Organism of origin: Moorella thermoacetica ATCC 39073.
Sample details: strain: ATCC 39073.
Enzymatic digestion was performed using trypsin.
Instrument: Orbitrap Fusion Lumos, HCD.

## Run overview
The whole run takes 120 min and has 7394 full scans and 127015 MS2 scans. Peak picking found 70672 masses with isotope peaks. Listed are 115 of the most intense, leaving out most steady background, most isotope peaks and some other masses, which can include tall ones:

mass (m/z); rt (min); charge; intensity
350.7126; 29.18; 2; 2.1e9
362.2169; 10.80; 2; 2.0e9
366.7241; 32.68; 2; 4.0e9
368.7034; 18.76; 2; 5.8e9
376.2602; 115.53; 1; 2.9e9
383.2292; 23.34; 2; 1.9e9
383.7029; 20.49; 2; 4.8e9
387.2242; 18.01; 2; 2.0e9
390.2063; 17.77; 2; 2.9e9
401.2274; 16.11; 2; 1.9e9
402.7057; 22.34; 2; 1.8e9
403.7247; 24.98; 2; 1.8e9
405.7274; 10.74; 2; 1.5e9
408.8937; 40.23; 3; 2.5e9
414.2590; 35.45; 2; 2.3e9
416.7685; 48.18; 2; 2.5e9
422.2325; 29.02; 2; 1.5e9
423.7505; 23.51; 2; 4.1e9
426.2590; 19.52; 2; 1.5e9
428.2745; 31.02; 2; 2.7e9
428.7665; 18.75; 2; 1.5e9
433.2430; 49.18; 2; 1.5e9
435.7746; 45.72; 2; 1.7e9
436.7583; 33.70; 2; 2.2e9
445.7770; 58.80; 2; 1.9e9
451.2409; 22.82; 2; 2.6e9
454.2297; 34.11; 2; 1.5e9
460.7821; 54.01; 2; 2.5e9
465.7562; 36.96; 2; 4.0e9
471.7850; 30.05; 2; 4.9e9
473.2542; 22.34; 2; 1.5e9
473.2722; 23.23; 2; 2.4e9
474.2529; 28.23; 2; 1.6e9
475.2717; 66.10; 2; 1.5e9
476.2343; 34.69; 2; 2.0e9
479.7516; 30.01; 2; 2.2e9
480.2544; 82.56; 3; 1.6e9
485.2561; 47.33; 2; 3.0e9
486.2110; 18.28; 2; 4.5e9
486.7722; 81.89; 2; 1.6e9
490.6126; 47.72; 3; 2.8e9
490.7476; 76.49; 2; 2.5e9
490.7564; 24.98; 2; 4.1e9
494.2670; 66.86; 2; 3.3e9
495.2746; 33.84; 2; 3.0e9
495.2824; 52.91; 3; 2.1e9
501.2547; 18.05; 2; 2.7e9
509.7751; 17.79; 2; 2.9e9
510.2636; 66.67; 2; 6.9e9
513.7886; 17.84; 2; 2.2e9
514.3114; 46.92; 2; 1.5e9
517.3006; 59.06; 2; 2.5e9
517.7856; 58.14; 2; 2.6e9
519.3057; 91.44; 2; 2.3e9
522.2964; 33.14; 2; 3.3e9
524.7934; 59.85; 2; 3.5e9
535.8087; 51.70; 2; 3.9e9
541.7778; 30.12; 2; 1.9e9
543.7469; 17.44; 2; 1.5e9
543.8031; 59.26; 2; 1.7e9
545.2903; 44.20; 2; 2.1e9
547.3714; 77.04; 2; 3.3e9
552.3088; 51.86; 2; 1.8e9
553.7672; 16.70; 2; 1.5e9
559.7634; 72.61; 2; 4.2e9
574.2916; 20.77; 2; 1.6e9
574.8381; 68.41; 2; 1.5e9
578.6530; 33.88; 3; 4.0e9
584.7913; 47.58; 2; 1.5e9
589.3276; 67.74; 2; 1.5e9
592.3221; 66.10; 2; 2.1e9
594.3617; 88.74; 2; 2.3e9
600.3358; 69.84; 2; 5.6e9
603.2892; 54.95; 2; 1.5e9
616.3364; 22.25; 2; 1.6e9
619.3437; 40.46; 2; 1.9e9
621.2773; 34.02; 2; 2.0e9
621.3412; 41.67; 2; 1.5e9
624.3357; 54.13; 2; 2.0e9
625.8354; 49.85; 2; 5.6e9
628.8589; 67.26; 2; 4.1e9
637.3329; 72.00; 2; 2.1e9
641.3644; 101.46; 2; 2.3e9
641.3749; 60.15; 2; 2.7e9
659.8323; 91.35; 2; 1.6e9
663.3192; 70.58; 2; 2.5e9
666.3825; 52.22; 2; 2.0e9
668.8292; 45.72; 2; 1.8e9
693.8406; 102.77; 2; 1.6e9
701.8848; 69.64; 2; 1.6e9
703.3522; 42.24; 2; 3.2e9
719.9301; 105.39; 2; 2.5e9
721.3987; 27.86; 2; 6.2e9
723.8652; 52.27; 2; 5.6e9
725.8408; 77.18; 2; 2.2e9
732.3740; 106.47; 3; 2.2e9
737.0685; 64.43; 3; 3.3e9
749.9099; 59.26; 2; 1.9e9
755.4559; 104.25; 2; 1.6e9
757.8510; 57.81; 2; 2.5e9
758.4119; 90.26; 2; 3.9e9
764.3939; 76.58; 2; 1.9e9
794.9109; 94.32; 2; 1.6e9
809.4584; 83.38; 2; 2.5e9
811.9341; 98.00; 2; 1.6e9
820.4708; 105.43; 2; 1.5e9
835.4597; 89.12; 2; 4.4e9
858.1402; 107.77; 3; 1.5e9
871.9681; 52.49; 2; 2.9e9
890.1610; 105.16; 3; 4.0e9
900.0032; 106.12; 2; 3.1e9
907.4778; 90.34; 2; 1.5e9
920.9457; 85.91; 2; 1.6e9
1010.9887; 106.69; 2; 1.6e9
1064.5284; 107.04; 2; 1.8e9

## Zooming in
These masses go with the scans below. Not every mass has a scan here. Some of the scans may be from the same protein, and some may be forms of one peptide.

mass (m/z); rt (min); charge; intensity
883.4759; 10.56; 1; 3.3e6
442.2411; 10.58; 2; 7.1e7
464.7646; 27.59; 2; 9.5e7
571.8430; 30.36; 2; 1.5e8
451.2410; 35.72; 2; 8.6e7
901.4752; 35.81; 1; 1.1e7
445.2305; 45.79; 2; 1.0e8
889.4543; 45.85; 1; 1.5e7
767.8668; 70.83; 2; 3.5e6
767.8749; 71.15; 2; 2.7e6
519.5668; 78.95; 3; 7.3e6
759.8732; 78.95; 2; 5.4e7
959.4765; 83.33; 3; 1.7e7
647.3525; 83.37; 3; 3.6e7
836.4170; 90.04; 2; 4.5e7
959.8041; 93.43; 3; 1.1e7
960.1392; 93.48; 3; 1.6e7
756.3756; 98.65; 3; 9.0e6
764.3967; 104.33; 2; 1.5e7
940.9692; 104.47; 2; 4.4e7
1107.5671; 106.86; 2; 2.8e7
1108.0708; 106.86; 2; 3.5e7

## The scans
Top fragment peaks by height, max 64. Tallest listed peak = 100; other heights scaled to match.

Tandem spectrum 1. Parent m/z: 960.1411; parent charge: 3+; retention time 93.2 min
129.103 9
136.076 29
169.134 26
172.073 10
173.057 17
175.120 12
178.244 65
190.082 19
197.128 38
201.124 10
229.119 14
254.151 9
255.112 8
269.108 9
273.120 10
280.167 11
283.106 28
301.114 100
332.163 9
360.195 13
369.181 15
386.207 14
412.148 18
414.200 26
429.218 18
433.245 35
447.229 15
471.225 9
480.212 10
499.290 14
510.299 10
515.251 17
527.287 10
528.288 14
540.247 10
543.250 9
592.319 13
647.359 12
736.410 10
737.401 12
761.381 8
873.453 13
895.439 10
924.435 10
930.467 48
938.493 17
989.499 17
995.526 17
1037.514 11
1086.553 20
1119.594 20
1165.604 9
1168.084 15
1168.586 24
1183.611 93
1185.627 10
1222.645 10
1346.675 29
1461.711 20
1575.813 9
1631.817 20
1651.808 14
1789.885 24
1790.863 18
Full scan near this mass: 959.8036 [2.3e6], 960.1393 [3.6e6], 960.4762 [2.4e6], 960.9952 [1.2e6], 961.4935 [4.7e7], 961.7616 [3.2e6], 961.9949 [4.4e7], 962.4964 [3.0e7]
Likeliest peptide: N(deam)GQIEPVYSVSAGLDYPGVGPEHSYLK with an M+1 precursor
Reliability: 0.80
Alternative assignments: NGQ(deam)IEPVYSVSAGLDYPGVGPEHSYLK with an M+1 precursor, 0.10
From: Tryptophan synthase beta chain (trpB, Q2RIT9)
Peak labels (best match):
m/z 301.114: b3
m/z 1183.611: y11
m/z 930.467: y8
m/z 197.128: internal PV
m/z 1346.675: y12
m/z 136.076: imm. Y
m/z 283.106: b3-H2O
m/z 169.134: internal PV-CO
m/z 414.200: b4
m/z 1168.586: y22^2+ isotope
m/z 1789.885: y17
m/z 1086.553: y10
m/z 1461.711: y13
m/z 1631.817: y15
m/z 515.251: a5
m/z 173.057: b2
m/z 1168.084: y22^2+
m/z 447.229: internal PVYS
m/z 229.119: internal LD
m/z 386.207: a4
m/z 360.195: internal PVY
m/z 592.319: y11^2+
m/z 873.453: y7
m/z 647.359: y5
m/z 201.124: internal LD-CO
m/z 510.299: y4
m/z 273.120: a3
m/z 895.439: y17^2+
m/z 1165.604: y11-H2O
m/z 129.103: y1-H2O
m/z 254.151: internal PGV
m/z 543.250: b5

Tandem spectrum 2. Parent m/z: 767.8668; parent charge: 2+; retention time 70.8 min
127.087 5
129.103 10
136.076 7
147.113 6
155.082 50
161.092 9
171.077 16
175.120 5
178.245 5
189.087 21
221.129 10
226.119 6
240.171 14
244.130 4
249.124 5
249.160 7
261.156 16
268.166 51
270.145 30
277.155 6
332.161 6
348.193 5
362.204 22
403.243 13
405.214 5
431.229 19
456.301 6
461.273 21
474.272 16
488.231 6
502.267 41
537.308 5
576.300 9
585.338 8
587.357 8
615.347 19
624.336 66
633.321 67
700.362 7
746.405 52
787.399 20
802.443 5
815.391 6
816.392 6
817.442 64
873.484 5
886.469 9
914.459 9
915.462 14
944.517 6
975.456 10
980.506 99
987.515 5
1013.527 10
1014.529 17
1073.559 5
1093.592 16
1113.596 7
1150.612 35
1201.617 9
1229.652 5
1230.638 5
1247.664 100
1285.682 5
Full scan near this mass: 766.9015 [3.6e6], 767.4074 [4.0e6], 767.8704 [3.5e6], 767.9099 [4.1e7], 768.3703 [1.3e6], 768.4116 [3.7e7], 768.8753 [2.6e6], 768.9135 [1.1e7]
Likeliest peptide: M(ox)WGAEAAGLGLETGR
Reliability: 0.90
From: Tryptophan synthase beta chain (trpB, Q2RIT9)
Peak labels:
m/z 1201.617: y13
m/z 944.517: y10
m/z 873.484: y9
m/z 1073.559: y11
m/z 175.120: y1
m/z 802.443: y8
Probable second peptide in the scan: TSVPGIYAIGDVTNK, charge 2, m/z 767.91; its peaks: y1 147.113, b2 189.087, y2 261.156, y3 362.204, y4 461.273, y5 576.300, y6 633.321, y7 746.405, y8 817.442, y9 980.506, y10 1093.592, y11 1150.612, y12 1247.664

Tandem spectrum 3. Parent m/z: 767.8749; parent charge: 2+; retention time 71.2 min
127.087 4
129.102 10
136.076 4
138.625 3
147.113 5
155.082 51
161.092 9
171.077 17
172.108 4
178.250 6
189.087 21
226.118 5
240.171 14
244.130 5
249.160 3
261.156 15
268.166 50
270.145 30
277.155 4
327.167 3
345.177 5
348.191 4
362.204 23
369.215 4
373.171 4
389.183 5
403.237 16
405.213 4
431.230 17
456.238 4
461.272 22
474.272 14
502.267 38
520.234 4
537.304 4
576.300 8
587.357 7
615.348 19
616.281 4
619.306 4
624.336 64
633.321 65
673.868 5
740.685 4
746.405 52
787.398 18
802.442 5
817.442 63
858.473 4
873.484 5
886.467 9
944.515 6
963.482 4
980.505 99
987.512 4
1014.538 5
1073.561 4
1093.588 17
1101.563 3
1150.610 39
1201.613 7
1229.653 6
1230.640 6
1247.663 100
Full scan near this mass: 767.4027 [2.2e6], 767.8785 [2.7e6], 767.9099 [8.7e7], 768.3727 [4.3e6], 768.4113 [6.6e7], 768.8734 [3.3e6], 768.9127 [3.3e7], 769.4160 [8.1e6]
Same precursor as scan 2 and at about the same time. Shared peaks include that scan's y8, y9, y10, y11 and y13.
Likeliest peptide: M(ox)WGAEAAGLGLETGR
Reliability: 0.90
From: Tryptophan synthase beta chain (trpB, Q2RIT9)
Peak labels:
m/z 1201.613: y13
m/z 944.515: y10
m/z 802.442: y8
m/z 873.484: y9
m/z 1073.561: y11
Probable second peptide in the scan: TSVPGIYAIGDVTNK, charge 2, m/z 767.91; its peaks: y1 147.113, b2 189.087, y2 261.156, y3 362.204, y4 461.272, y5 576.300, y6 633.321, y7 746.405, y8 817.442, y9 980.505, y10 1093.588, y11 1150.610, y12 1247.663

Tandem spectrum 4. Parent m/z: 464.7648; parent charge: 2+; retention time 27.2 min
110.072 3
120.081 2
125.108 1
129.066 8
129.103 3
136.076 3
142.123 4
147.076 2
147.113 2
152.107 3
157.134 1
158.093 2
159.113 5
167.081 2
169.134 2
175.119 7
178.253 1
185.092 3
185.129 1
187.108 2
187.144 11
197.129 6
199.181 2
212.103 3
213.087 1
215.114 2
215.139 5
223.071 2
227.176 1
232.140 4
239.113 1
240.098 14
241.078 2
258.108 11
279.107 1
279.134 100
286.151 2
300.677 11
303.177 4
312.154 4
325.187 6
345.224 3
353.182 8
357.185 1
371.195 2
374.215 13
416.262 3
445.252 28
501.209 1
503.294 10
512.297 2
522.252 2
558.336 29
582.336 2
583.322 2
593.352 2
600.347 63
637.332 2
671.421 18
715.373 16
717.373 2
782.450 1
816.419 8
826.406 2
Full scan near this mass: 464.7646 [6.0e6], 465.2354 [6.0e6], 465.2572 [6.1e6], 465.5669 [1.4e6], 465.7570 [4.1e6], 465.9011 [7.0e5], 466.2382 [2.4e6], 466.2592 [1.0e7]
Likeliest peptide: EQILAAAGR
Reliability: 0.99
From: Tryptophan synthase beta chain (trpB, Q2RIT9)
Peak labels:
m/z 558.336: y6
m/z 445.252: y5
m/z 671.421: y7
m/z 240.098: b2-H2O
m/z 374.215: y4
m/z 258.108: b2
m/z 353.182: b3-H2O
m/z 175.119: y1
m/z 232.140: y2
m/z 303.177: y3
m/z 286.151: y3-NH3
m/z 215.114: y2-NH3
m/z 158.093: y1-NH3
m/z 371.195: b3
m/z 782.450: y8-NH3
m/z 357.185: y4-NH3
Probable second peptide in the scan: LTDPSAIGR, charge 2, m/z 465.26; its peaks: b2 215.139, y3 345.224, y4 416.262, y5 503.294, y6 600.347, y7 715.373, y8 816.419

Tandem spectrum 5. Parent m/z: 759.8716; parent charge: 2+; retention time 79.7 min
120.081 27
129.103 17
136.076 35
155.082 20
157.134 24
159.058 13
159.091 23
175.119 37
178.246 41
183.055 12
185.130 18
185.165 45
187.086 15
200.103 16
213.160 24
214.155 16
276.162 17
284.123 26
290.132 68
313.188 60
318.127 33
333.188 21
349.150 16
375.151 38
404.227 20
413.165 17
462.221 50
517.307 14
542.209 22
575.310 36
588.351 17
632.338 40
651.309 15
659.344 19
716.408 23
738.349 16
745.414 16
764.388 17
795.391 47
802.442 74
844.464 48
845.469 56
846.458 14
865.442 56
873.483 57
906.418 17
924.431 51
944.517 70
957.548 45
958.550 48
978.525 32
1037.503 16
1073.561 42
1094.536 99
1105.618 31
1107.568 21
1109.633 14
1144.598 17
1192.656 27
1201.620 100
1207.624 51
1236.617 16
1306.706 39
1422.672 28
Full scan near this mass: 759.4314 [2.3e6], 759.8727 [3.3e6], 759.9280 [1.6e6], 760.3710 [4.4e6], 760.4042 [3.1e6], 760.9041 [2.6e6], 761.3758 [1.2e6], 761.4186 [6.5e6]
Against scan 2, this peptide measures about 15.99 Da lighter. The peaks in common include that scan's y1, y8, y9, y10, y11 and y13.
Likeliest peptide: MWGAEAAGLGLETGR
Reliability: 0.99
From: Tryptophan synthase beta chain (trpB, Q2RIT9)
Peak labels:
m/z 1201.620: y13
m/z 802.442: y8
m/z 944.517: y10
m/z 290.132: a2
m/z 313.188: internal AAGL
m/z 873.483: y9
m/z 1073.561: y11
m/z 632.338: y6
m/z 375.151: b3
m/z 175.119: y1
m/z 575.310: y5
m/z 318.127: b2
m/z 159.091: imm. W
m/z 333.188: y3
m/z 1144.598: y12
m/z 200.103: internal AAG
m/z 745.414: y7
Probable second peptide in the scan: LVNSFIQQAIQTR, charge 2, m/z 759.43; its peaks: b2 213.160, y3 404.227, y4 517.307, y5 588.351, y6 716.408, y7 844.464, y8 957.548

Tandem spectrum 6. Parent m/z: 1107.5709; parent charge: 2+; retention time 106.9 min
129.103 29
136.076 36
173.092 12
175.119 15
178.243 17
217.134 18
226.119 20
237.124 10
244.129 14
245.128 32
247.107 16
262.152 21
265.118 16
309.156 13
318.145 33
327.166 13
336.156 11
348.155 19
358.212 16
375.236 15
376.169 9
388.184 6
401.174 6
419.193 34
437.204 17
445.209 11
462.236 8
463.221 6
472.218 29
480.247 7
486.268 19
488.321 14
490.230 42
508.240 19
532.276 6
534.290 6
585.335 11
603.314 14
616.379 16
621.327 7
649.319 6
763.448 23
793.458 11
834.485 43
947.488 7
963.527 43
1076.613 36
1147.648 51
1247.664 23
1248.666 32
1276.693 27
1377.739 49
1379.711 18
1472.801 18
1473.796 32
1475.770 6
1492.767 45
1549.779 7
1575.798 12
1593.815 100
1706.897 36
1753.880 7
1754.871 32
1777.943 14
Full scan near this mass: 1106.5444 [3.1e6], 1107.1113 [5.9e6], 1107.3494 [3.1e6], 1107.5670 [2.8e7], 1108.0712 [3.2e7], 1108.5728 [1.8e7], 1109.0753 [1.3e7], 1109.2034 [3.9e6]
Likeliest peptide: ATYTAITDTEALEAFQLLSR
Reliability: 0.99
From: Tryptophan synthase beta chain (trpB, Q2RIT9)
Peak labels:
m/z 1593.815: y14
m/z 1147.648: y10
m/z 1377.739: y12
m/z 1492.767: y13
m/z 963.527: y8
m/z 834.485: y7
m/z 490.230: b5-H2O
m/z 136.076: imm. Y
m/z 1706.897: y15
m/z 1076.613: y9
m/z 419.193: b4-H2O
m/z 318.145: b3-H2O
m/z 1276.693: y11
m/z 763.448: y6
m/z 262.152: y2
m/z 508.240: b5
m/z 348.155: internal EAF
m/z 437.204: b4
m/z 265.118: internal TY
m/z 247.107: internal TY-H2O
m/z 616.379: y5
m/z 358.212: y3-NH3
m/z 175.119: y1
m/z 375.236: y3
m/z 1777.943: y16
m/z 488.321: y4
m/z 603.314: b6-H2O
m/z 173.092: b2
m/z 1575.798: y14-H2O
m/z 336.156: b3
m/z 237.124: internal TY-CO
m/z 480.247: a5
m/z 621.327: b6

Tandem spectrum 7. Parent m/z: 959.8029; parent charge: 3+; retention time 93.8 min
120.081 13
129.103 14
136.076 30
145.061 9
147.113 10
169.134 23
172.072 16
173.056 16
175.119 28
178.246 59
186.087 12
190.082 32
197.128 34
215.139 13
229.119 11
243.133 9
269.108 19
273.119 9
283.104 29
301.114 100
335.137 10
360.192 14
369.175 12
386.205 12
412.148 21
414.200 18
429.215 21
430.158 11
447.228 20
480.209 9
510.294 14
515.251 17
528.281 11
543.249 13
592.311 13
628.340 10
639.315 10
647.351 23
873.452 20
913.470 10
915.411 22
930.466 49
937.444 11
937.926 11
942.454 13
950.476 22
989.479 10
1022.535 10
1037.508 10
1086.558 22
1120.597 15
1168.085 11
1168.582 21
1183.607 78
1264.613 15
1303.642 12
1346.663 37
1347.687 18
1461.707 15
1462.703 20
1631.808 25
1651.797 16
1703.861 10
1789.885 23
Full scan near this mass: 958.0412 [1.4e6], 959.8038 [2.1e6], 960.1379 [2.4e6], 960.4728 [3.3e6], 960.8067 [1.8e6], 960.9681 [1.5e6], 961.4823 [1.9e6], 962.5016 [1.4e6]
Likeliest peptide: N(deam)GQIEPVYSVSAGLDYPGVGPEHSYLK
Reliability: 0.85
Alternative assignments: NGQ(deam)IEPVYSVSAGLDYPGVGPEHSYLK, 0.10
The doubt is over which residue is modified.
From: Tryptophan synthase beta chain (trpB, Q2RIT9)
Peak labels (best match):
m/z 301.114: b3
m/z 1183.607: y11
m/z 930.466: y8
m/z 1346.663: y12
m/z 197.128: internal PV
m/z 136.076: imm. Y
m/z 283.104: b3-H2O
m/z 1631.808: y15
m/z 647.351: y5
m/z 1789.885: y17
m/z 169.134: internal PV-CO
m/z 1086.558: y10
m/z 1168.582: y22^2+ isotope
m/z 1462.703: y13 isotope
m/z 873.452: y7
m/z 447.228: internal PVYS
m/z 414.200: b4
m/z 173.056: b2
m/z 1461.707: y13
m/z 360.192: internal PVY
m/z 510.294: y4
m/z 129.103: y1-H2O
m/z 592.311: y11^2+
m/z 543.249: b5
m/z 215.139: internal IE-CO
m/z 186.087: internal GQ
m/z 386.205: a4
m/z 1168.085: y22^2+
m/z 229.119: internal LD
m/z 147.113: y1
m/z 243.133: internal IE
m/z 273.119: a3
m/z 145.061: a2

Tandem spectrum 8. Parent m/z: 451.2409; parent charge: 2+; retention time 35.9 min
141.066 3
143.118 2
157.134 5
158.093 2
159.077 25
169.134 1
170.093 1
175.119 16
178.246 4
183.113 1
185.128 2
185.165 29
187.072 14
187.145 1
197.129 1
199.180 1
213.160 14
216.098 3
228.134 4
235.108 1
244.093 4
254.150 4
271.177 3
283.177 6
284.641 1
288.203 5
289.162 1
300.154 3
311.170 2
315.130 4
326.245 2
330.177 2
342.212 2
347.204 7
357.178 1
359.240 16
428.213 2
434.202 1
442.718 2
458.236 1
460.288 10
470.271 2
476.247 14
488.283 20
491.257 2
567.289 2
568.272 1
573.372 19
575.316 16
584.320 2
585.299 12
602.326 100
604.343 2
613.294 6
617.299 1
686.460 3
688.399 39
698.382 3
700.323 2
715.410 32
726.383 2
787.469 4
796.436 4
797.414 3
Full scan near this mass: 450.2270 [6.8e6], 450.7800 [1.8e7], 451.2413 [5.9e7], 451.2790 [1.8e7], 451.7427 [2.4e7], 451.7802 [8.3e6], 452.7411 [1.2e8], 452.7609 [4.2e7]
Likeliest peptide: DAINEALR
Reliability: 0.99
From: Tryptophan synthase beta chain (trpB, Q2RIT9)
Peak labels:
m/z 602.326: y5
m/z 715.410: y6
m/z 159.077: a2
m/z 488.283: y4
m/z 175.119: y1
m/z 359.240: y3
m/z 187.072: b2
m/z 585.299: y5-NH3
m/z 288.203: y2
m/z 157.134: internal AI-CO
m/z 315.130: internal NEA
m/z 228.134: internal IN
m/z 244.093: internal NE
m/z 698.382: y6-NH3
m/z 300.154: b3
m/z 271.177: y2-NH3
m/z 216.098: internal NE-CO
m/z 158.093: y1-NH3
m/z 342.212: y3-NH3
m/z 470.271: y4-H2O
m/z 428.213: internal AINE
m/z 584.320: y5-H2O
m/z 185.128: internal AI
m/z 357.178: internal INE
Probable second peptide in the scan: LVLVEATR, charge 2, m/z 450.78; its peaks: b2 213.160, b3 326.245, y3 347.204, y4 476.247, y5 575.316, y6 688.399, y7 787.469

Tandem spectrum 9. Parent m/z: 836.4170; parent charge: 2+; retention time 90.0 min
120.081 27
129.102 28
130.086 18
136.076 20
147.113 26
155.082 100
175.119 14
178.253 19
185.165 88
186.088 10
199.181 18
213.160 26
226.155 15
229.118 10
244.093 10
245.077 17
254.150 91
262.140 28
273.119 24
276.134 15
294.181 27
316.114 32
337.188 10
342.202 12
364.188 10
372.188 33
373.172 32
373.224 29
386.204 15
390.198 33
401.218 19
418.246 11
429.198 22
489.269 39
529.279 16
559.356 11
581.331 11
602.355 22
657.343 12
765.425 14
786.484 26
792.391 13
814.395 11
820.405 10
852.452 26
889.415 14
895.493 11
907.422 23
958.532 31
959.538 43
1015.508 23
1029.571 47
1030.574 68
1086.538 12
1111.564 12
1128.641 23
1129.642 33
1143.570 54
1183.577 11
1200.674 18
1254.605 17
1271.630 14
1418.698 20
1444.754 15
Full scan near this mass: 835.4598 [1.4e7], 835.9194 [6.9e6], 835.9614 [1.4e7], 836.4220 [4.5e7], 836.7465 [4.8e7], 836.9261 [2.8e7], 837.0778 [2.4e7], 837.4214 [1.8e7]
Likeliest peptide: PGVFQGAYSYLVQDK
Reliability: 0.90
From: Tryptophan synthase beta chain (trpB, Q2RIT9)
Peak labels:
m/z 155.082: b2
m/z 254.150: b3
m/z 185.165: internal LV-CO
m/z 1143.570: y10
m/z 489.269: y4
m/z 372.188: y3-H2O
m/z 390.198: y3
m/z 373.172: y3-NH3
m/z 373.224: a4
m/z 129.102: y1-H2O
m/z 262.140: y2
m/z 120.081: imm. F
m/z 213.160: internal LV
m/z 147.113: y1
m/z 852.452: y7
m/z 907.422: b9
m/z 1015.508: y8
m/z 602.355: y5
m/z 1418.698: y12
m/z 136.076: imm. Y
m/z 401.218: b4
m/z 130.086: y1-NH3
m/z 1254.605: y11-NH3
m/z 529.279: b5
m/z 276.134: internal FQ
m/z 226.155: a3
m/z 1271.630: y11
m/z 765.425: y6
m/z 889.415: b9-H2O
m/z 1086.538: y9
m/z 657.343: b7
m/z 1183.577: b11
m/z 364.188: internal SYL
m/z 820.405: b8
m/z 186.088: internal QG
m/z 244.093: internal QD

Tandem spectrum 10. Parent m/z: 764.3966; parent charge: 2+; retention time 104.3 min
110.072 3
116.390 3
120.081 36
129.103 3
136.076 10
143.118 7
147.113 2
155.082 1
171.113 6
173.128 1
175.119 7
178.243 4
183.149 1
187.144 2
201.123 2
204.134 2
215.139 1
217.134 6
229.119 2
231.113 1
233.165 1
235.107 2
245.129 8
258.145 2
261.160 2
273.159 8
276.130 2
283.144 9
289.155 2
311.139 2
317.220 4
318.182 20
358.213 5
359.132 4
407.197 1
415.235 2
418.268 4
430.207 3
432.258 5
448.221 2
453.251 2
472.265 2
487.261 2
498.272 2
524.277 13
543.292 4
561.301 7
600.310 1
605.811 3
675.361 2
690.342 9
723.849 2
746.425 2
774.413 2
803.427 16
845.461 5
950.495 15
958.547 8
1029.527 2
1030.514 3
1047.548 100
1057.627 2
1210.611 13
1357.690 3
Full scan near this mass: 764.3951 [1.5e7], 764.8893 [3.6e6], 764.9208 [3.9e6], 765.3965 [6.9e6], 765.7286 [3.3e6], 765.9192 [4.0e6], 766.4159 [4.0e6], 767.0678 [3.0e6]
Likeliest peptide: GLFYPFLEETGVR
Reliability: 0.99
From: Tryptophan synthase beta chain (trpB, Q2RIT9)
Peak labels:
m/z 1047.548: y9
m/z 120.081: imm. F
m/z 318.182: b3
m/z 803.427: y7
m/z 950.495: y8
m/z 524.277: y9^2+
m/z 1210.611: y10
m/z 136.076: imm. Y
m/z 690.342: y6
m/z 283.144: internal FY-CO
m/z 245.129: internal PF
m/z 143.118: a2
m/z 561.301: y5
m/z 175.119: y1
m/z 217.134: internal PF-CO
m/z 171.113: b2
m/z 358.213: internal PFL
m/z 432.258: y4
m/z 543.292: y5-H2O
m/z 1357.690: y11
m/z 605.811: y10^2+
m/z 1030.514: y9-NH3
m/z 261.160: internal LF
m/z 258.145: internal TGV
m/z 415.235: y4-NH3
m/z 311.139: internal FY
m/z 233.165: internal LF-CO

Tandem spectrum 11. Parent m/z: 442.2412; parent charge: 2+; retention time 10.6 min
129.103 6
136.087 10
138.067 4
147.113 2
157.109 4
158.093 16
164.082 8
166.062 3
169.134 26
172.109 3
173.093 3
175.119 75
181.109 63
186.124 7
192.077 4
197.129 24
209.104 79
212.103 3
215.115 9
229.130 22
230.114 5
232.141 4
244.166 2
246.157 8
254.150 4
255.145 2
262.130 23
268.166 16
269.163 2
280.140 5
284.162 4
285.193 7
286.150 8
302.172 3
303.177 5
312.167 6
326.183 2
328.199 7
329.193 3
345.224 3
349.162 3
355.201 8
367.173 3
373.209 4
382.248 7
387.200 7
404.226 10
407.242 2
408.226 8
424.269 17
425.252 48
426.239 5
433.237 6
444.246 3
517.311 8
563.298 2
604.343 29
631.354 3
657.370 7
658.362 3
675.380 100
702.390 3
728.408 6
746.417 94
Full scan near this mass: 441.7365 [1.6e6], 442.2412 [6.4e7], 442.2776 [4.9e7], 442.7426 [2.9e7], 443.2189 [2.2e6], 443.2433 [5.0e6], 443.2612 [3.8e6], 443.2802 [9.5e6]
Likeliest peptide: HAASLTAGR
Reliability: 0.99
From: Tryptophan synthase beta chain (trpB, Q2RIT9)
Peak labels:
m/z 675.380: y7
m/z 746.417: y8
m/z 209.104: b2
m/z 175.119: y1
m/z 181.109: a2
m/z 604.343: y6
m/z 262.130: b3-H2O
m/z 158.093: y1-NH3
m/z 404.226: y4
m/z 215.115: y2-NH3
m/z 517.311: y5
m/z 286.150: y3-NH3
m/z 387.200: y4-NH3
m/z 657.370: y7-H2O
m/z 433.237: precursor-H2O^2+
m/z 728.408: y8-H2O
m/z 303.177: y3
m/z 280.140: b3
m/z 230.114: internal AAS
m/z 373.209: internal ASLT
m/z 157.109: y1-H2O
m/z 232.141: y2
m/z 284.162: internal SLT-H2O
m/z 349.162: b4-H2O
m/z 173.093: internal TA
m/z 302.172: internal SLT
m/z 367.173: b4
m/z 212.103: internal AAS-H2O
m/z 563.298: b6-H2O

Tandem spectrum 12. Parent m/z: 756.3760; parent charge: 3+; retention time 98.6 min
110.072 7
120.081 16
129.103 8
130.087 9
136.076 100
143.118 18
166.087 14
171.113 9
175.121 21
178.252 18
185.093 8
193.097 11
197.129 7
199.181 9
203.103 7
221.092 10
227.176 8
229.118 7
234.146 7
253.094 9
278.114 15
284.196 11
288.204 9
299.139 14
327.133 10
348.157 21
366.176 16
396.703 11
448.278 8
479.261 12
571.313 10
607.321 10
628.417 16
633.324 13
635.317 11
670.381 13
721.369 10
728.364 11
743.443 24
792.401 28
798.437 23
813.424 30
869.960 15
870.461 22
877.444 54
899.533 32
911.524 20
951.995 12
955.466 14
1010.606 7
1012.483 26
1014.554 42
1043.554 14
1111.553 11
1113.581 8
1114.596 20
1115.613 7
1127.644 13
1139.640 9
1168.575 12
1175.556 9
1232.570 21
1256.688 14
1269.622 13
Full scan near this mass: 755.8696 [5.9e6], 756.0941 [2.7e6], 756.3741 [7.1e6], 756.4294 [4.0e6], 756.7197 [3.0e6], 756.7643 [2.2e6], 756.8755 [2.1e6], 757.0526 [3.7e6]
Likeliest peptide: TTYYLLGSVTGPHPFPMMVR
Reliability: 0.90
From: Tryptophan synthase beta chain (trpB, Q2RIT9)
Peak labels:
m/z 136.076: imm. Y
m/z 877.444: y7
m/z 813.424: y15^2+
m/z 870.461: y16^2+ isotope
m/z 348.157: b3-H2O
m/z 175.121: y1
m/z 120.081: imm. F
m/z 869.960: y16^2+
m/z 1269.622: y11
m/z 633.324: y5
m/z 1168.575: y10
m/z 635.317: y11^2+
m/z 284.196: internal LLG
m/z 1111.553: y9
m/z 728.364: y13^2+
m/z 185.093: b2-H2O
m/z 110.072: imm. H
m/z 203.103: b2

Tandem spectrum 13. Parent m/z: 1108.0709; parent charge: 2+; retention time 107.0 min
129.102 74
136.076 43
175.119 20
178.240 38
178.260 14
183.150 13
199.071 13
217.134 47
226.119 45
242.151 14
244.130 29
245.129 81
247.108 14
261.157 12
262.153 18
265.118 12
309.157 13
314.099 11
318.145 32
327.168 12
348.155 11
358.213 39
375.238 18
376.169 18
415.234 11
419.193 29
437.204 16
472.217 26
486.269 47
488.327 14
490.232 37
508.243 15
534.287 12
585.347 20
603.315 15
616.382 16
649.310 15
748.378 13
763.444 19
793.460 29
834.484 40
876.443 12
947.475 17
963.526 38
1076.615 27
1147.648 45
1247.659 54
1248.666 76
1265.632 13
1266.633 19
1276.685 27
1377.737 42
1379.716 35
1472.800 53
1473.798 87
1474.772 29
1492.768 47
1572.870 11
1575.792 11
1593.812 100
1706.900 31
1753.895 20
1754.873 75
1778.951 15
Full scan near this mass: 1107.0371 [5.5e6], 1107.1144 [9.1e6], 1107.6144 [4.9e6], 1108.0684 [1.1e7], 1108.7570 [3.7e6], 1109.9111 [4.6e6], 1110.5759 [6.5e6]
Likeliest peptide: ATYTAITDTEALEAFQLLSR with an M+1 precursor
Reliability: 0.99
From: Tryptophan synthase beta chain (trpB, Q2RIT9)
Peak labels:
m/z 1593.812: y14
m/z 245.129: y2-NH3
m/z 1492.768: y13
m/z 1147.648: y10
m/z 136.076: imm. Y
m/z 1377.737: y12
m/z 834.484: y7
m/z 358.213: y3-NH3
m/z 963.526: y8
m/z 490.232: b5-H2O
m/z 318.145: b3-H2O
m/z 1706.900: y15
m/z 419.193: b4-H2O
m/z 1474.772: y13-H2O
m/z 1276.685: y11
m/z 1076.615: y9
m/z 175.119: y1
m/z 763.444: y6
m/z 375.238: y3
m/z 262.153: y2
m/z 437.204: b4
m/z 616.382: y5
m/z 508.243: b5
m/z 603.315: b6-H2O
m/z 242.151: internal QL
m/z 247.108: internal TY-H2O
m/z 488.327: y4
m/z 265.118: internal TY
m/z 348.155: internal EAF
m/z 1575.792: y14-H2O

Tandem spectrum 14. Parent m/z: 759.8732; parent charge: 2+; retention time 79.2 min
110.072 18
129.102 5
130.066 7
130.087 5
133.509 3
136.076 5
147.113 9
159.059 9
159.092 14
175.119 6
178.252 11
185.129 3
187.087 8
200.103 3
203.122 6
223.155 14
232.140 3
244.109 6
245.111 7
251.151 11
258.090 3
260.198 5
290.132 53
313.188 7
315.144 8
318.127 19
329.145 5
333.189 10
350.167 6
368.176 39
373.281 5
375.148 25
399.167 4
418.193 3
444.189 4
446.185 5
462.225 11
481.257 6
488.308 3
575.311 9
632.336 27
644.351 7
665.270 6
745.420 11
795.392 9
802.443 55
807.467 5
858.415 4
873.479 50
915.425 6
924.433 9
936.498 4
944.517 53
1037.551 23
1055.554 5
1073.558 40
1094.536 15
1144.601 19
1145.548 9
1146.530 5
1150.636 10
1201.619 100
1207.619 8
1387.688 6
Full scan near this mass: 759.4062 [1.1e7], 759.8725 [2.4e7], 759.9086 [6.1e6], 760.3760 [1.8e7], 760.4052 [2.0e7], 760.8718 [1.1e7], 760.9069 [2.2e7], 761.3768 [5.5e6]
Same precursor as scan 5. Recurring here: scan 5's y6, y7, y8, y9, y10, y11, y12 and y13.
Likeliest peptide: MWGAEAAGLGLETGR
Reliability: 0.99
From: Tryptophan synthase beta chain (trpB, Q2RIT9)
Peak labels:
m/z 1201.619: y13
m/z 802.443: y8
m/z 944.517: y10
m/z 290.132: a2
m/z 873.479: y9
m/z 1073.558: y11
m/z 632.336: y6
m/z 375.148: b3
m/z 1144.601: y12
m/z 318.127: b2
m/z 159.092: imm. W
m/z 745.420: y7
m/z 333.189: y3
m/z 575.311: y5
m/z 315.144: internal WGA
m/z 313.188: internal AAGL
m/z 1387.688: y14
m/z 244.109: internal WG
m/z 175.119: y1
m/z 329.145: internal GAEA
m/z 1055.554: y11-H2O
m/z 446.185: b4
m/z 444.189: internal WGAE
m/z 232.140: y2
m/z 418.193: a4
m/z 200.103: internal AAG
Probable second peptide in the scan: MVHITEFTADLIK, charge 2, m/z 759.41; its peaks: y1 147.113, y2 260.198, b3 368.176, y3 373.281, b4 481.257, y4 488.308, b7 858.415, y8 936.498, y9 1037.551, y10 1150.636

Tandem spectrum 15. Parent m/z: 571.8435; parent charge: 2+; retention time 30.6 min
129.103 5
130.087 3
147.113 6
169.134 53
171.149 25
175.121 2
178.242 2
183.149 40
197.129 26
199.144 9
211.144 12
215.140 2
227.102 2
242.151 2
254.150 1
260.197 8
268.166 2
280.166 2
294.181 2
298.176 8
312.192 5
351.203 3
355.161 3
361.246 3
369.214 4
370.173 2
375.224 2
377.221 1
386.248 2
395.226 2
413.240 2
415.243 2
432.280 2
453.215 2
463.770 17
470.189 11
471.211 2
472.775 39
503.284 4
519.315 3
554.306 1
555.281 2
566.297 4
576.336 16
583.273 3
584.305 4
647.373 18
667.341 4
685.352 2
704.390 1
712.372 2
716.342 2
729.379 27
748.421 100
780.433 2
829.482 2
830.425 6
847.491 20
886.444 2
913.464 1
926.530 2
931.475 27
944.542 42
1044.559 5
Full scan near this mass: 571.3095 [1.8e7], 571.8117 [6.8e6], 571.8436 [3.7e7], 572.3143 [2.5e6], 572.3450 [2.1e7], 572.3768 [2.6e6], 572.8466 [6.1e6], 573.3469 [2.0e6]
Likeliest peptide: VVPVTAGSATLK
Reliability: 0.99
From: Tryptophan synthase beta chain (trpB, Q2RIT9)
Peak labels:
m/z 748.421: y8
m/z 169.134: internal VP-CO
m/z 944.542: y10
m/z 472.775: y10^2+
m/z 197.129: internal VP
m/z 171.149: a2
m/z 847.491: y9
m/z 647.373: y7
m/z 463.770: y10-H2O^2+
m/z 576.336: y6
m/z 199.144: b2
m/z 260.197: y2
m/z 298.176: internal PVT
m/z 147.113: y1
m/z 129.103: y1-H2O
m/z 369.214: internal PVTA
m/z 361.246: y3
m/z 130.087: y1-NH3
m/z 519.315: y5
m/z 926.530: y10-H2O
m/z 829.482: y9-H2O
m/z 280.166: internal PVT-H2O
m/z 432.280: y4
m/z 415.243: y9-H2O^2+
m/z 215.140: internal TL

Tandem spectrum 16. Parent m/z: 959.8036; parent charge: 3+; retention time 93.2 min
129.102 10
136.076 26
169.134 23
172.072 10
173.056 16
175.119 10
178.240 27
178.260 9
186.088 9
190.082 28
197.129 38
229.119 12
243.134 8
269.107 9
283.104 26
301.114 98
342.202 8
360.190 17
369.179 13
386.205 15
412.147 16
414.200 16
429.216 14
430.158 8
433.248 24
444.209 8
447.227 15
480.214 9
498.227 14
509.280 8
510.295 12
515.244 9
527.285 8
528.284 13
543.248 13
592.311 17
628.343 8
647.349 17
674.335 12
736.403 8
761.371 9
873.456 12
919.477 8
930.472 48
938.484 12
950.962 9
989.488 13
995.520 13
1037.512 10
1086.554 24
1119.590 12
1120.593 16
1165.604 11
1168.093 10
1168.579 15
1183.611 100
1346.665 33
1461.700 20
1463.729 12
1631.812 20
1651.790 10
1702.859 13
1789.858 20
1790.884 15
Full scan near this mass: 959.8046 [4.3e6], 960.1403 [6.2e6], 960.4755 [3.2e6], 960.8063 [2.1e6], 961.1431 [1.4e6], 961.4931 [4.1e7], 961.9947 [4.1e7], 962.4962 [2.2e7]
Same precursor as scan 7. The peaks in common include that scan's y10, y11, y11^2+, y12, y13, y15, y17 and y22^2+.
Likeliest peptide: N(deam)GQIEPVYSVSAGLDYPGVGPEHSYLK
Reliability: 0.85
Alternative assignments: NGQ(deam)IEPVYSVSAGLDYPGVGPEHSYLK, 0.10
The doubt is over which residue is modified.
From: Tryptophan synthase beta chain (trpB, Q2RIT9)
Peak labels (best match):
m/z 1183.611: y11
m/z 301.114: b3
m/z 930.472: y8
m/z 197.129: internal PV
m/z 1346.665: y12
m/z 136.076: imm. Y
m/z 283.104: b3-H2O
m/z 1086.554: y10
m/z 169.134: internal PV-CO
m/z 1631.812: y15
m/z 1461.700: y13
m/z 1789.858: y17
m/z 360.190: internal PVY
m/z 647.349: y5
m/z 592.311: y11^2+
m/z 414.200: b4
m/z 173.056: b2
m/z 386.205: a4
m/z 447.227: internal PVYS
m/z 1702.859: y16
m/z 543.248: b5
m/z 229.119: internal LD
m/z 510.295: y4
m/z 873.456: y7
m/z 1165.604: y11-H2O
m/z 1168.093: y22^2+
m/z 129.102: y1-H2O
m/z 515.244: a5
m/z 186.088: internal GQ
m/z 243.134: internal IE

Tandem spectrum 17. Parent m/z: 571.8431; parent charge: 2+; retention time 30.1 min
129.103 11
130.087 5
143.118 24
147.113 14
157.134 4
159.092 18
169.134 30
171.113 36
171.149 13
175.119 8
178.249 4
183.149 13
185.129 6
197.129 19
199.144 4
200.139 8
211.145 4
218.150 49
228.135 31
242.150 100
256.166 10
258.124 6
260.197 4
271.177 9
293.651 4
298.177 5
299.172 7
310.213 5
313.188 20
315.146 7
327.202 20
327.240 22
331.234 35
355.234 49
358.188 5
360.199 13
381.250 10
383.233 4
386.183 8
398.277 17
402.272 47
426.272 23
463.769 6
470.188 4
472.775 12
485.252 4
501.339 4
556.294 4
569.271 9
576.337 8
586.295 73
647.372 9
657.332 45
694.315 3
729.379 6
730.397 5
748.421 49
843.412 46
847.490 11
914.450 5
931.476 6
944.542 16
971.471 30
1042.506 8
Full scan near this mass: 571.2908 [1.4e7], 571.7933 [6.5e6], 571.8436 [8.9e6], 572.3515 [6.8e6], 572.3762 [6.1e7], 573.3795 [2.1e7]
The same precursor as scan 15 and at about the same time. Shared peaks include scan 15's y1, y2, y6, y7, y8, y9, y10 and y10^2+.
Likeliest peptide: VVPVTAGSATLK
Reliability: 0.90
From: Tryptophan synthase beta chain (trpB, Q2RIT9)
Peak labels:
m/z 748.421: y8
m/z 944.542: y10
m/z 147.113: y1
m/z 171.149: a2
m/z 472.775: y10^2+
m/z 129.103: y1-H2O
m/z 847.490: y9
m/z 647.372: y7
m/z 576.337: y6
m/z 463.769: y10-H2O^2+
m/z 130.087: y1-NH3
m/z 199.144: b2
m/z 260.197: y2

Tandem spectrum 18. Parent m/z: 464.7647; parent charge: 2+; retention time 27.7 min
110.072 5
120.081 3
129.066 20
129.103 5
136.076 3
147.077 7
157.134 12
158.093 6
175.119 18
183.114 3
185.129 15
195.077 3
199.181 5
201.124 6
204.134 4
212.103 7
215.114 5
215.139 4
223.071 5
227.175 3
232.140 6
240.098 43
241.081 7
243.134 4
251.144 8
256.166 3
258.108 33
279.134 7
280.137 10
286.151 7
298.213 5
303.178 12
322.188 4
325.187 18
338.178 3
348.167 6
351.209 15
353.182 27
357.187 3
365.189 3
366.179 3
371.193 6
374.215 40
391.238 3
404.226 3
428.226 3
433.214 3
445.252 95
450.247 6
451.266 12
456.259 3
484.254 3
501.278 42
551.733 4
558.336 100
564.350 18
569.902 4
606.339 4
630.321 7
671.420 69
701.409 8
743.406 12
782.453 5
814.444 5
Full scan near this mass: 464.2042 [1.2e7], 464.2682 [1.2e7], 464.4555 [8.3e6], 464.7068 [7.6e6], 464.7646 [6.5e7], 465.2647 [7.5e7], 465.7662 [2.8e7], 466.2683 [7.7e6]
Same precursor as scan 4 and at about the same time. The peaks in common include scan 4's b3, y1, y2, y3, y4, y5, y6 and y7.
Likeliest peptide: EQILAAAGR
Reliability: 0.99
From: Tryptophan synthase beta chain (trpB, Q2RIT9)
Peak labels:
m/z 558.336: y6
m/z 445.252: y5
m/z 671.420: y7
m/z 240.098: b2-H2O
m/z 374.215: y4
m/z 258.108: b2
m/z 353.182: b3-H2O
m/z 129.066: internal AG
m/z 175.119: y1
m/z 185.129: internal LA
m/z 157.134: internal LA-CO
m/z 303.178: y3
m/z 241.081: b2-NH3
m/z 286.151: y3-NH3
m/z 158.093: y1-NH3
m/z 371.193: b3
m/z 232.140: y2
m/z 199.181: internal IL-CO
m/z 298.213: internal ILA
m/z 215.114: y2-NH3
m/z 782.453: y8-NH3
m/z 357.187: y4-NH3
m/z 428.226: y5-NH3
m/z 256.166: internal LAA
m/z 227.175: internal IL
Probable second peptide in the scan: EVHLIYR, charge 2, m/z 465.26; its peaks: b3 366.179, y3 451.266, y4 564.350, y5 701.409

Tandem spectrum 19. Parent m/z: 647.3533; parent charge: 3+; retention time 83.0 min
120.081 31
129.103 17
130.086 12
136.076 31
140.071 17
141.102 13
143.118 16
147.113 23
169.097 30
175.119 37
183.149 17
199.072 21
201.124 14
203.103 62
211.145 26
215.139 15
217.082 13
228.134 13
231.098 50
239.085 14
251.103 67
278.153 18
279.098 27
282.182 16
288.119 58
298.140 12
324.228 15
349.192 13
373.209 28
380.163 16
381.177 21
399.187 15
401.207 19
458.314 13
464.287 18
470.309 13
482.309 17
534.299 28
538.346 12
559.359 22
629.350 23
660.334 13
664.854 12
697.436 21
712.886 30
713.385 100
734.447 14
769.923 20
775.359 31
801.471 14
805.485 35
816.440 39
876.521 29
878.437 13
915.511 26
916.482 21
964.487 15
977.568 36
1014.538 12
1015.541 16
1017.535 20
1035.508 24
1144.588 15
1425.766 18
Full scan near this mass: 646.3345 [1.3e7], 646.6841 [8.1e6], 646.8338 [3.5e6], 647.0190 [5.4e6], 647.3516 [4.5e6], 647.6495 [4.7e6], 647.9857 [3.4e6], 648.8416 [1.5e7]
Likeliest peptide: TEGIIPALESSHAVALAMK with an M+2 precursor
Reliability: 0.90
From: Tryptophan synthase beta chain (trpB, Q2RIT9)
Peak labels:
m/z 713.385: y14^2+ isotope
m/z 203.103: a2
m/z 288.119: b3
m/z 231.098: b2
m/z 712.886: y14^2+
m/z 373.209: a4
m/z 147.113: y1
m/z 401.207: b4
m/z 278.153: y2
m/z 129.103: y1-H2O
m/z 1015.541: y10 isotope
m/z 349.192: y3
m/z 130.086: y1-NH3
m/z 1014.538: y10

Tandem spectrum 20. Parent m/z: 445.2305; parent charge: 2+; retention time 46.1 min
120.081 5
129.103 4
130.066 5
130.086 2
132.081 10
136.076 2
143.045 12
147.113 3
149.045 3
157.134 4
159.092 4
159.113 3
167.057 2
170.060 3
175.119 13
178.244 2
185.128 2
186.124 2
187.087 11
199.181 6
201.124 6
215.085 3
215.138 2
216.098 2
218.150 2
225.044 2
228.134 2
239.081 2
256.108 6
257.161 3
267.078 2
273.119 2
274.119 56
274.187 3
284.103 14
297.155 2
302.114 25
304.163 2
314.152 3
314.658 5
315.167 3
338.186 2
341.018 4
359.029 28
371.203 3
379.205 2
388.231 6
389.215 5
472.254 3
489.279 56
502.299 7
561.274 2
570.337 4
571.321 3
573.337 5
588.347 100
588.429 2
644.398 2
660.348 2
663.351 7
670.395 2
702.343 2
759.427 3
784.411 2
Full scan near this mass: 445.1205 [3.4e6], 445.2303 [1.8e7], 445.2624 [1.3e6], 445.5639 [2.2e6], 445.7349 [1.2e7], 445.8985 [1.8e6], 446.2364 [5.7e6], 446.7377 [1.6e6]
Likeliest peptide: DWVTNVR
Reliability: 0.99
From: Tryptophan synthase beta chain (trpB, Q2RIT9)
Peak labels:
m/z 588.347: y5
m/z 274.119: a2
m/z 489.279: y4
m/z 302.114: b2
m/z 284.103: b2-H2O
m/z 175.119: y1
m/z 388.231: y3
m/z 201.124: internal VT
m/z 570.337: y5-H2O
m/z 159.092: imm. W
m/z 371.203: y3-NH3
m/z 315.167: internal VTN
m/z 257.161: y2-NH3
m/z 472.254: y4-NH3
m/z 274.187: y2
m/z 571.321: y5-NH3
m/z 379.205: y6-NH3^2+
m/z 216.098: internal TN
m/z 297.155: internal VTN-H2O

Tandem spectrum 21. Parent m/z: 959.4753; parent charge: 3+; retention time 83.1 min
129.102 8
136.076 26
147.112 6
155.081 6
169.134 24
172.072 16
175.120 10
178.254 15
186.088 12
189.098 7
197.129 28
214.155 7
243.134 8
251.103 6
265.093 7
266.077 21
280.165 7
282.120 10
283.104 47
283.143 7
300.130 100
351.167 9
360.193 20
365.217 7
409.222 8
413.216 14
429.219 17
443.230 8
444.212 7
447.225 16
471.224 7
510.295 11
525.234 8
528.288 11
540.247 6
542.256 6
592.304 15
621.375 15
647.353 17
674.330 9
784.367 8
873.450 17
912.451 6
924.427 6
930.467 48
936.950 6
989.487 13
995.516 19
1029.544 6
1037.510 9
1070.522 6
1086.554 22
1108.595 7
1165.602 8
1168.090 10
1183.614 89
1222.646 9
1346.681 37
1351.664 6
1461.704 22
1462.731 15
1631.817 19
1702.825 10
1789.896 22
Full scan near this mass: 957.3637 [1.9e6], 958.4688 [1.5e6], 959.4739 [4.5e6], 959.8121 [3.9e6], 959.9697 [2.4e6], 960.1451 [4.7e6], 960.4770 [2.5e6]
Compared with scan 7, the neutral mass is about 0.98 Da lighter. Shared peaks include that scan's y10, y11, y11^2+, y12, y13, y15, y17 and y22^2+. Moved by the same mass: that scan's b2 to 172.072, b3 to 300.130, b4 to 413.216, b5 to 542.256.
Likeliest peptide: NGQIEPVYSVSAGLDYPGVGPEHSYLK
Reliability: 0.99
From: Tryptophan synthase beta chain (trpB, Q2RIT9)
Peak labels:
m/z 300.130: b3
m/z 1183.614: y11
m/z 930.467: y8
m/z 283.104: b3-NH3
m/z 1346.681: y12
m/z 197.129: internal PV
m/z 136.076: imm. Y
m/z 169.134: internal PV-CO
m/z 1461.704: y13
m/z 1086.554: y10
m/z 1789.896: y17
m/z 360.193: internal PVY
m/z 1631.817: y15
m/z 647.353: y5
m/z 873.450: y7
m/z 172.072: b2
m/z 447.225: internal PVYS
m/z 592.304: y11^2+
m/z 413.216: b4
m/z 186.088: internal GQ
m/z 510.295: y4
m/z 1702.825: y16
m/z 1168.090: y22^2+
m/z 282.120: b3-H2O
m/z 243.134: internal IE
m/z 1165.602: y11-H2O
m/z 129.102: y1-H2O
m/z 525.234: b5-NH3
m/z 1029.544: y9
m/z 542.256: b5
m/z 251.103: internal YS
m/z 147.112: y1
m/z 155.081: internal PG
m/z 912.451: y8-H2O
m/z 1070.522: b10-NH3
Probable second peptide in the scan: YFQQENLGTTDLVFSR, charge 2, m/z 959.47; its peaks: y1 175.120, y3 409.222, y5 621.375, y9 995.516, y10 1108.595, y11 1222.646

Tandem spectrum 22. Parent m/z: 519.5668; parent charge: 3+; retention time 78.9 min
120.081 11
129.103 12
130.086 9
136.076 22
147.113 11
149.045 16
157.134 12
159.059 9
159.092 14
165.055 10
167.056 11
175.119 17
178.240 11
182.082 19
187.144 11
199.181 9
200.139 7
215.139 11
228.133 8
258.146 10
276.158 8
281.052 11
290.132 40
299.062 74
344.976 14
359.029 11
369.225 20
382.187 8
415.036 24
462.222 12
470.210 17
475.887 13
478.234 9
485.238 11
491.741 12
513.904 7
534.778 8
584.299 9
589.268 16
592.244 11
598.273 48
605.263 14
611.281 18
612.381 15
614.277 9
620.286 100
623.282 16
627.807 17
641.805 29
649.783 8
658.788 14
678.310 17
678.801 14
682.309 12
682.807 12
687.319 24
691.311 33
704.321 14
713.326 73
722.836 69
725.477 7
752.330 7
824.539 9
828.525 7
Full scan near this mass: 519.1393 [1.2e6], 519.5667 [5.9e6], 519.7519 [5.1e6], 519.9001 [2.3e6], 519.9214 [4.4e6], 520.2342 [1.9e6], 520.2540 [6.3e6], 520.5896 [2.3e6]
Likeliest peptide: unknown

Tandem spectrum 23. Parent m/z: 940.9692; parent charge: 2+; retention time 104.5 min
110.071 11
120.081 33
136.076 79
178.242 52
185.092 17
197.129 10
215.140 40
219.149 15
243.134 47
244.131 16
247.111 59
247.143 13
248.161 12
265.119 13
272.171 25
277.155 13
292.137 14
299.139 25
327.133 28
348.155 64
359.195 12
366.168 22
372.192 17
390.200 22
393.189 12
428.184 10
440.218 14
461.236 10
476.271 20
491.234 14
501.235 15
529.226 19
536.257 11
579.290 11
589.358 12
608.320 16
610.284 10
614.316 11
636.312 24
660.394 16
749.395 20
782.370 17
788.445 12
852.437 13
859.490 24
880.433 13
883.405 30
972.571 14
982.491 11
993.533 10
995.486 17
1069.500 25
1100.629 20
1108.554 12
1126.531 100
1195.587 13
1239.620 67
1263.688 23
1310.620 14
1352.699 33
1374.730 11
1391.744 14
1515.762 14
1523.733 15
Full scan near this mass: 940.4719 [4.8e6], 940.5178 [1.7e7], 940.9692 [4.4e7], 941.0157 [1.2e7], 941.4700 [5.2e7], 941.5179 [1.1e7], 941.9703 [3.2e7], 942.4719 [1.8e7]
Likeliest peptide: TTYYLLGSVTGPHPFPM
Reliability: 0.99
From: Tryptophan synthase beta chain (trpB, Q2RIT9)
Peak labels:
m/z 1126.531: y11
m/z 136.076: imm. Y
m/z 1239.620: y12
m/z 348.155: b3-H2O
m/z 247.111: y2
m/z 120.081: imm. F
m/z 1352.699: y13
m/z 883.405: y8
m/z 327.133: internal YY
m/z 1069.500: y10
m/z 299.139: internal YY-CO
m/z 366.168: b3
m/z 749.395: y14-H2O^2+
m/z 529.226: b4
m/z 185.092: b2-H2O
m/z 782.370: y7
m/z 244.131: internal GSV
m/z 501.235: a4
m/z 440.218: internal YYL
m/z 1515.762: y14
m/z 292.137: internal GPH
m/z 491.234: y4
m/z 277.155: internal YL
m/z 265.119: internal TY
m/z 393.189: internal TGPH
m/z 982.491: y9
m/z 110.071: imm. H
m/z 428.184: internal TYY

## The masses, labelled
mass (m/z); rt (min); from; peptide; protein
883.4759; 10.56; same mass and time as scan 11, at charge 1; HAASLTAGR; trpB
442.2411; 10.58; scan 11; HAASLTAGR; trpB
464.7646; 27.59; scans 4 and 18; EQILAAAGR; trpB
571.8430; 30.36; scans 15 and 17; VVPVTAGSATLK; trpB
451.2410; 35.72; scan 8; DAINEALR; trpB
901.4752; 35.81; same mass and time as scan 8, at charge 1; DAINEALR; trpB
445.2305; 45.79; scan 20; DWVTNVR; trpB
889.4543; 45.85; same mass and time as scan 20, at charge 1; DWVTNVR; trpB
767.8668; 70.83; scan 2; M(ox)WGAEAAGLGLETGR; trpB
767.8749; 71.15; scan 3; M(ox)WGAEAAGLGLETGR; trpB
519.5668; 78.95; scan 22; no label; -
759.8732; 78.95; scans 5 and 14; MWGAEAAGLGLETGR; trpB
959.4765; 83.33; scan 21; NGQIEPVYSVSAGLDYPGVGPEHSYLK; trpB
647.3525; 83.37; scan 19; TEGIIPALESSHAVALAMK with an M+2 precursor; trpB
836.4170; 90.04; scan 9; PGVFQGAYSYLVQDK; trpB
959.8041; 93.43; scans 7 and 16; N(deam)GQIEPVYSVSAGLDYPGVGPEHSYLK (site uncertain); trpB
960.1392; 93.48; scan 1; N(deam)GQIEPVYSVSAGLDYPGVGPEHSYLK with an M+1 precursor (uncertain); trpB
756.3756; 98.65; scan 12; TTYYLLGSVTGPHPFPMMVR; trpB
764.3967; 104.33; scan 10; GLFYPFLEETGVR; trpB
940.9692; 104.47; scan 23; TTYYLLGSVTGPHPFPM; trpB
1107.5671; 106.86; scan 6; ATYTAITDTEALEAFQLLSR; trpB
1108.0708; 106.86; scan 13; ATYTAITDTEALEAFQLLSR with an M+1 precursor; trpB

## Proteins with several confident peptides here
- Scans 1, 2, 3, 4, 5, 6, 7, 8, 9, 10, 11, 12, 13, 14, 15, 16, 17, 18, 19, 20, 21 and 23: 13 peptides of Tryptophan synthase beta chain (trpB, Q2RIT9). These scans cover residues 158-204, 216-224, 241-319 and 324-362 of its 401 residues.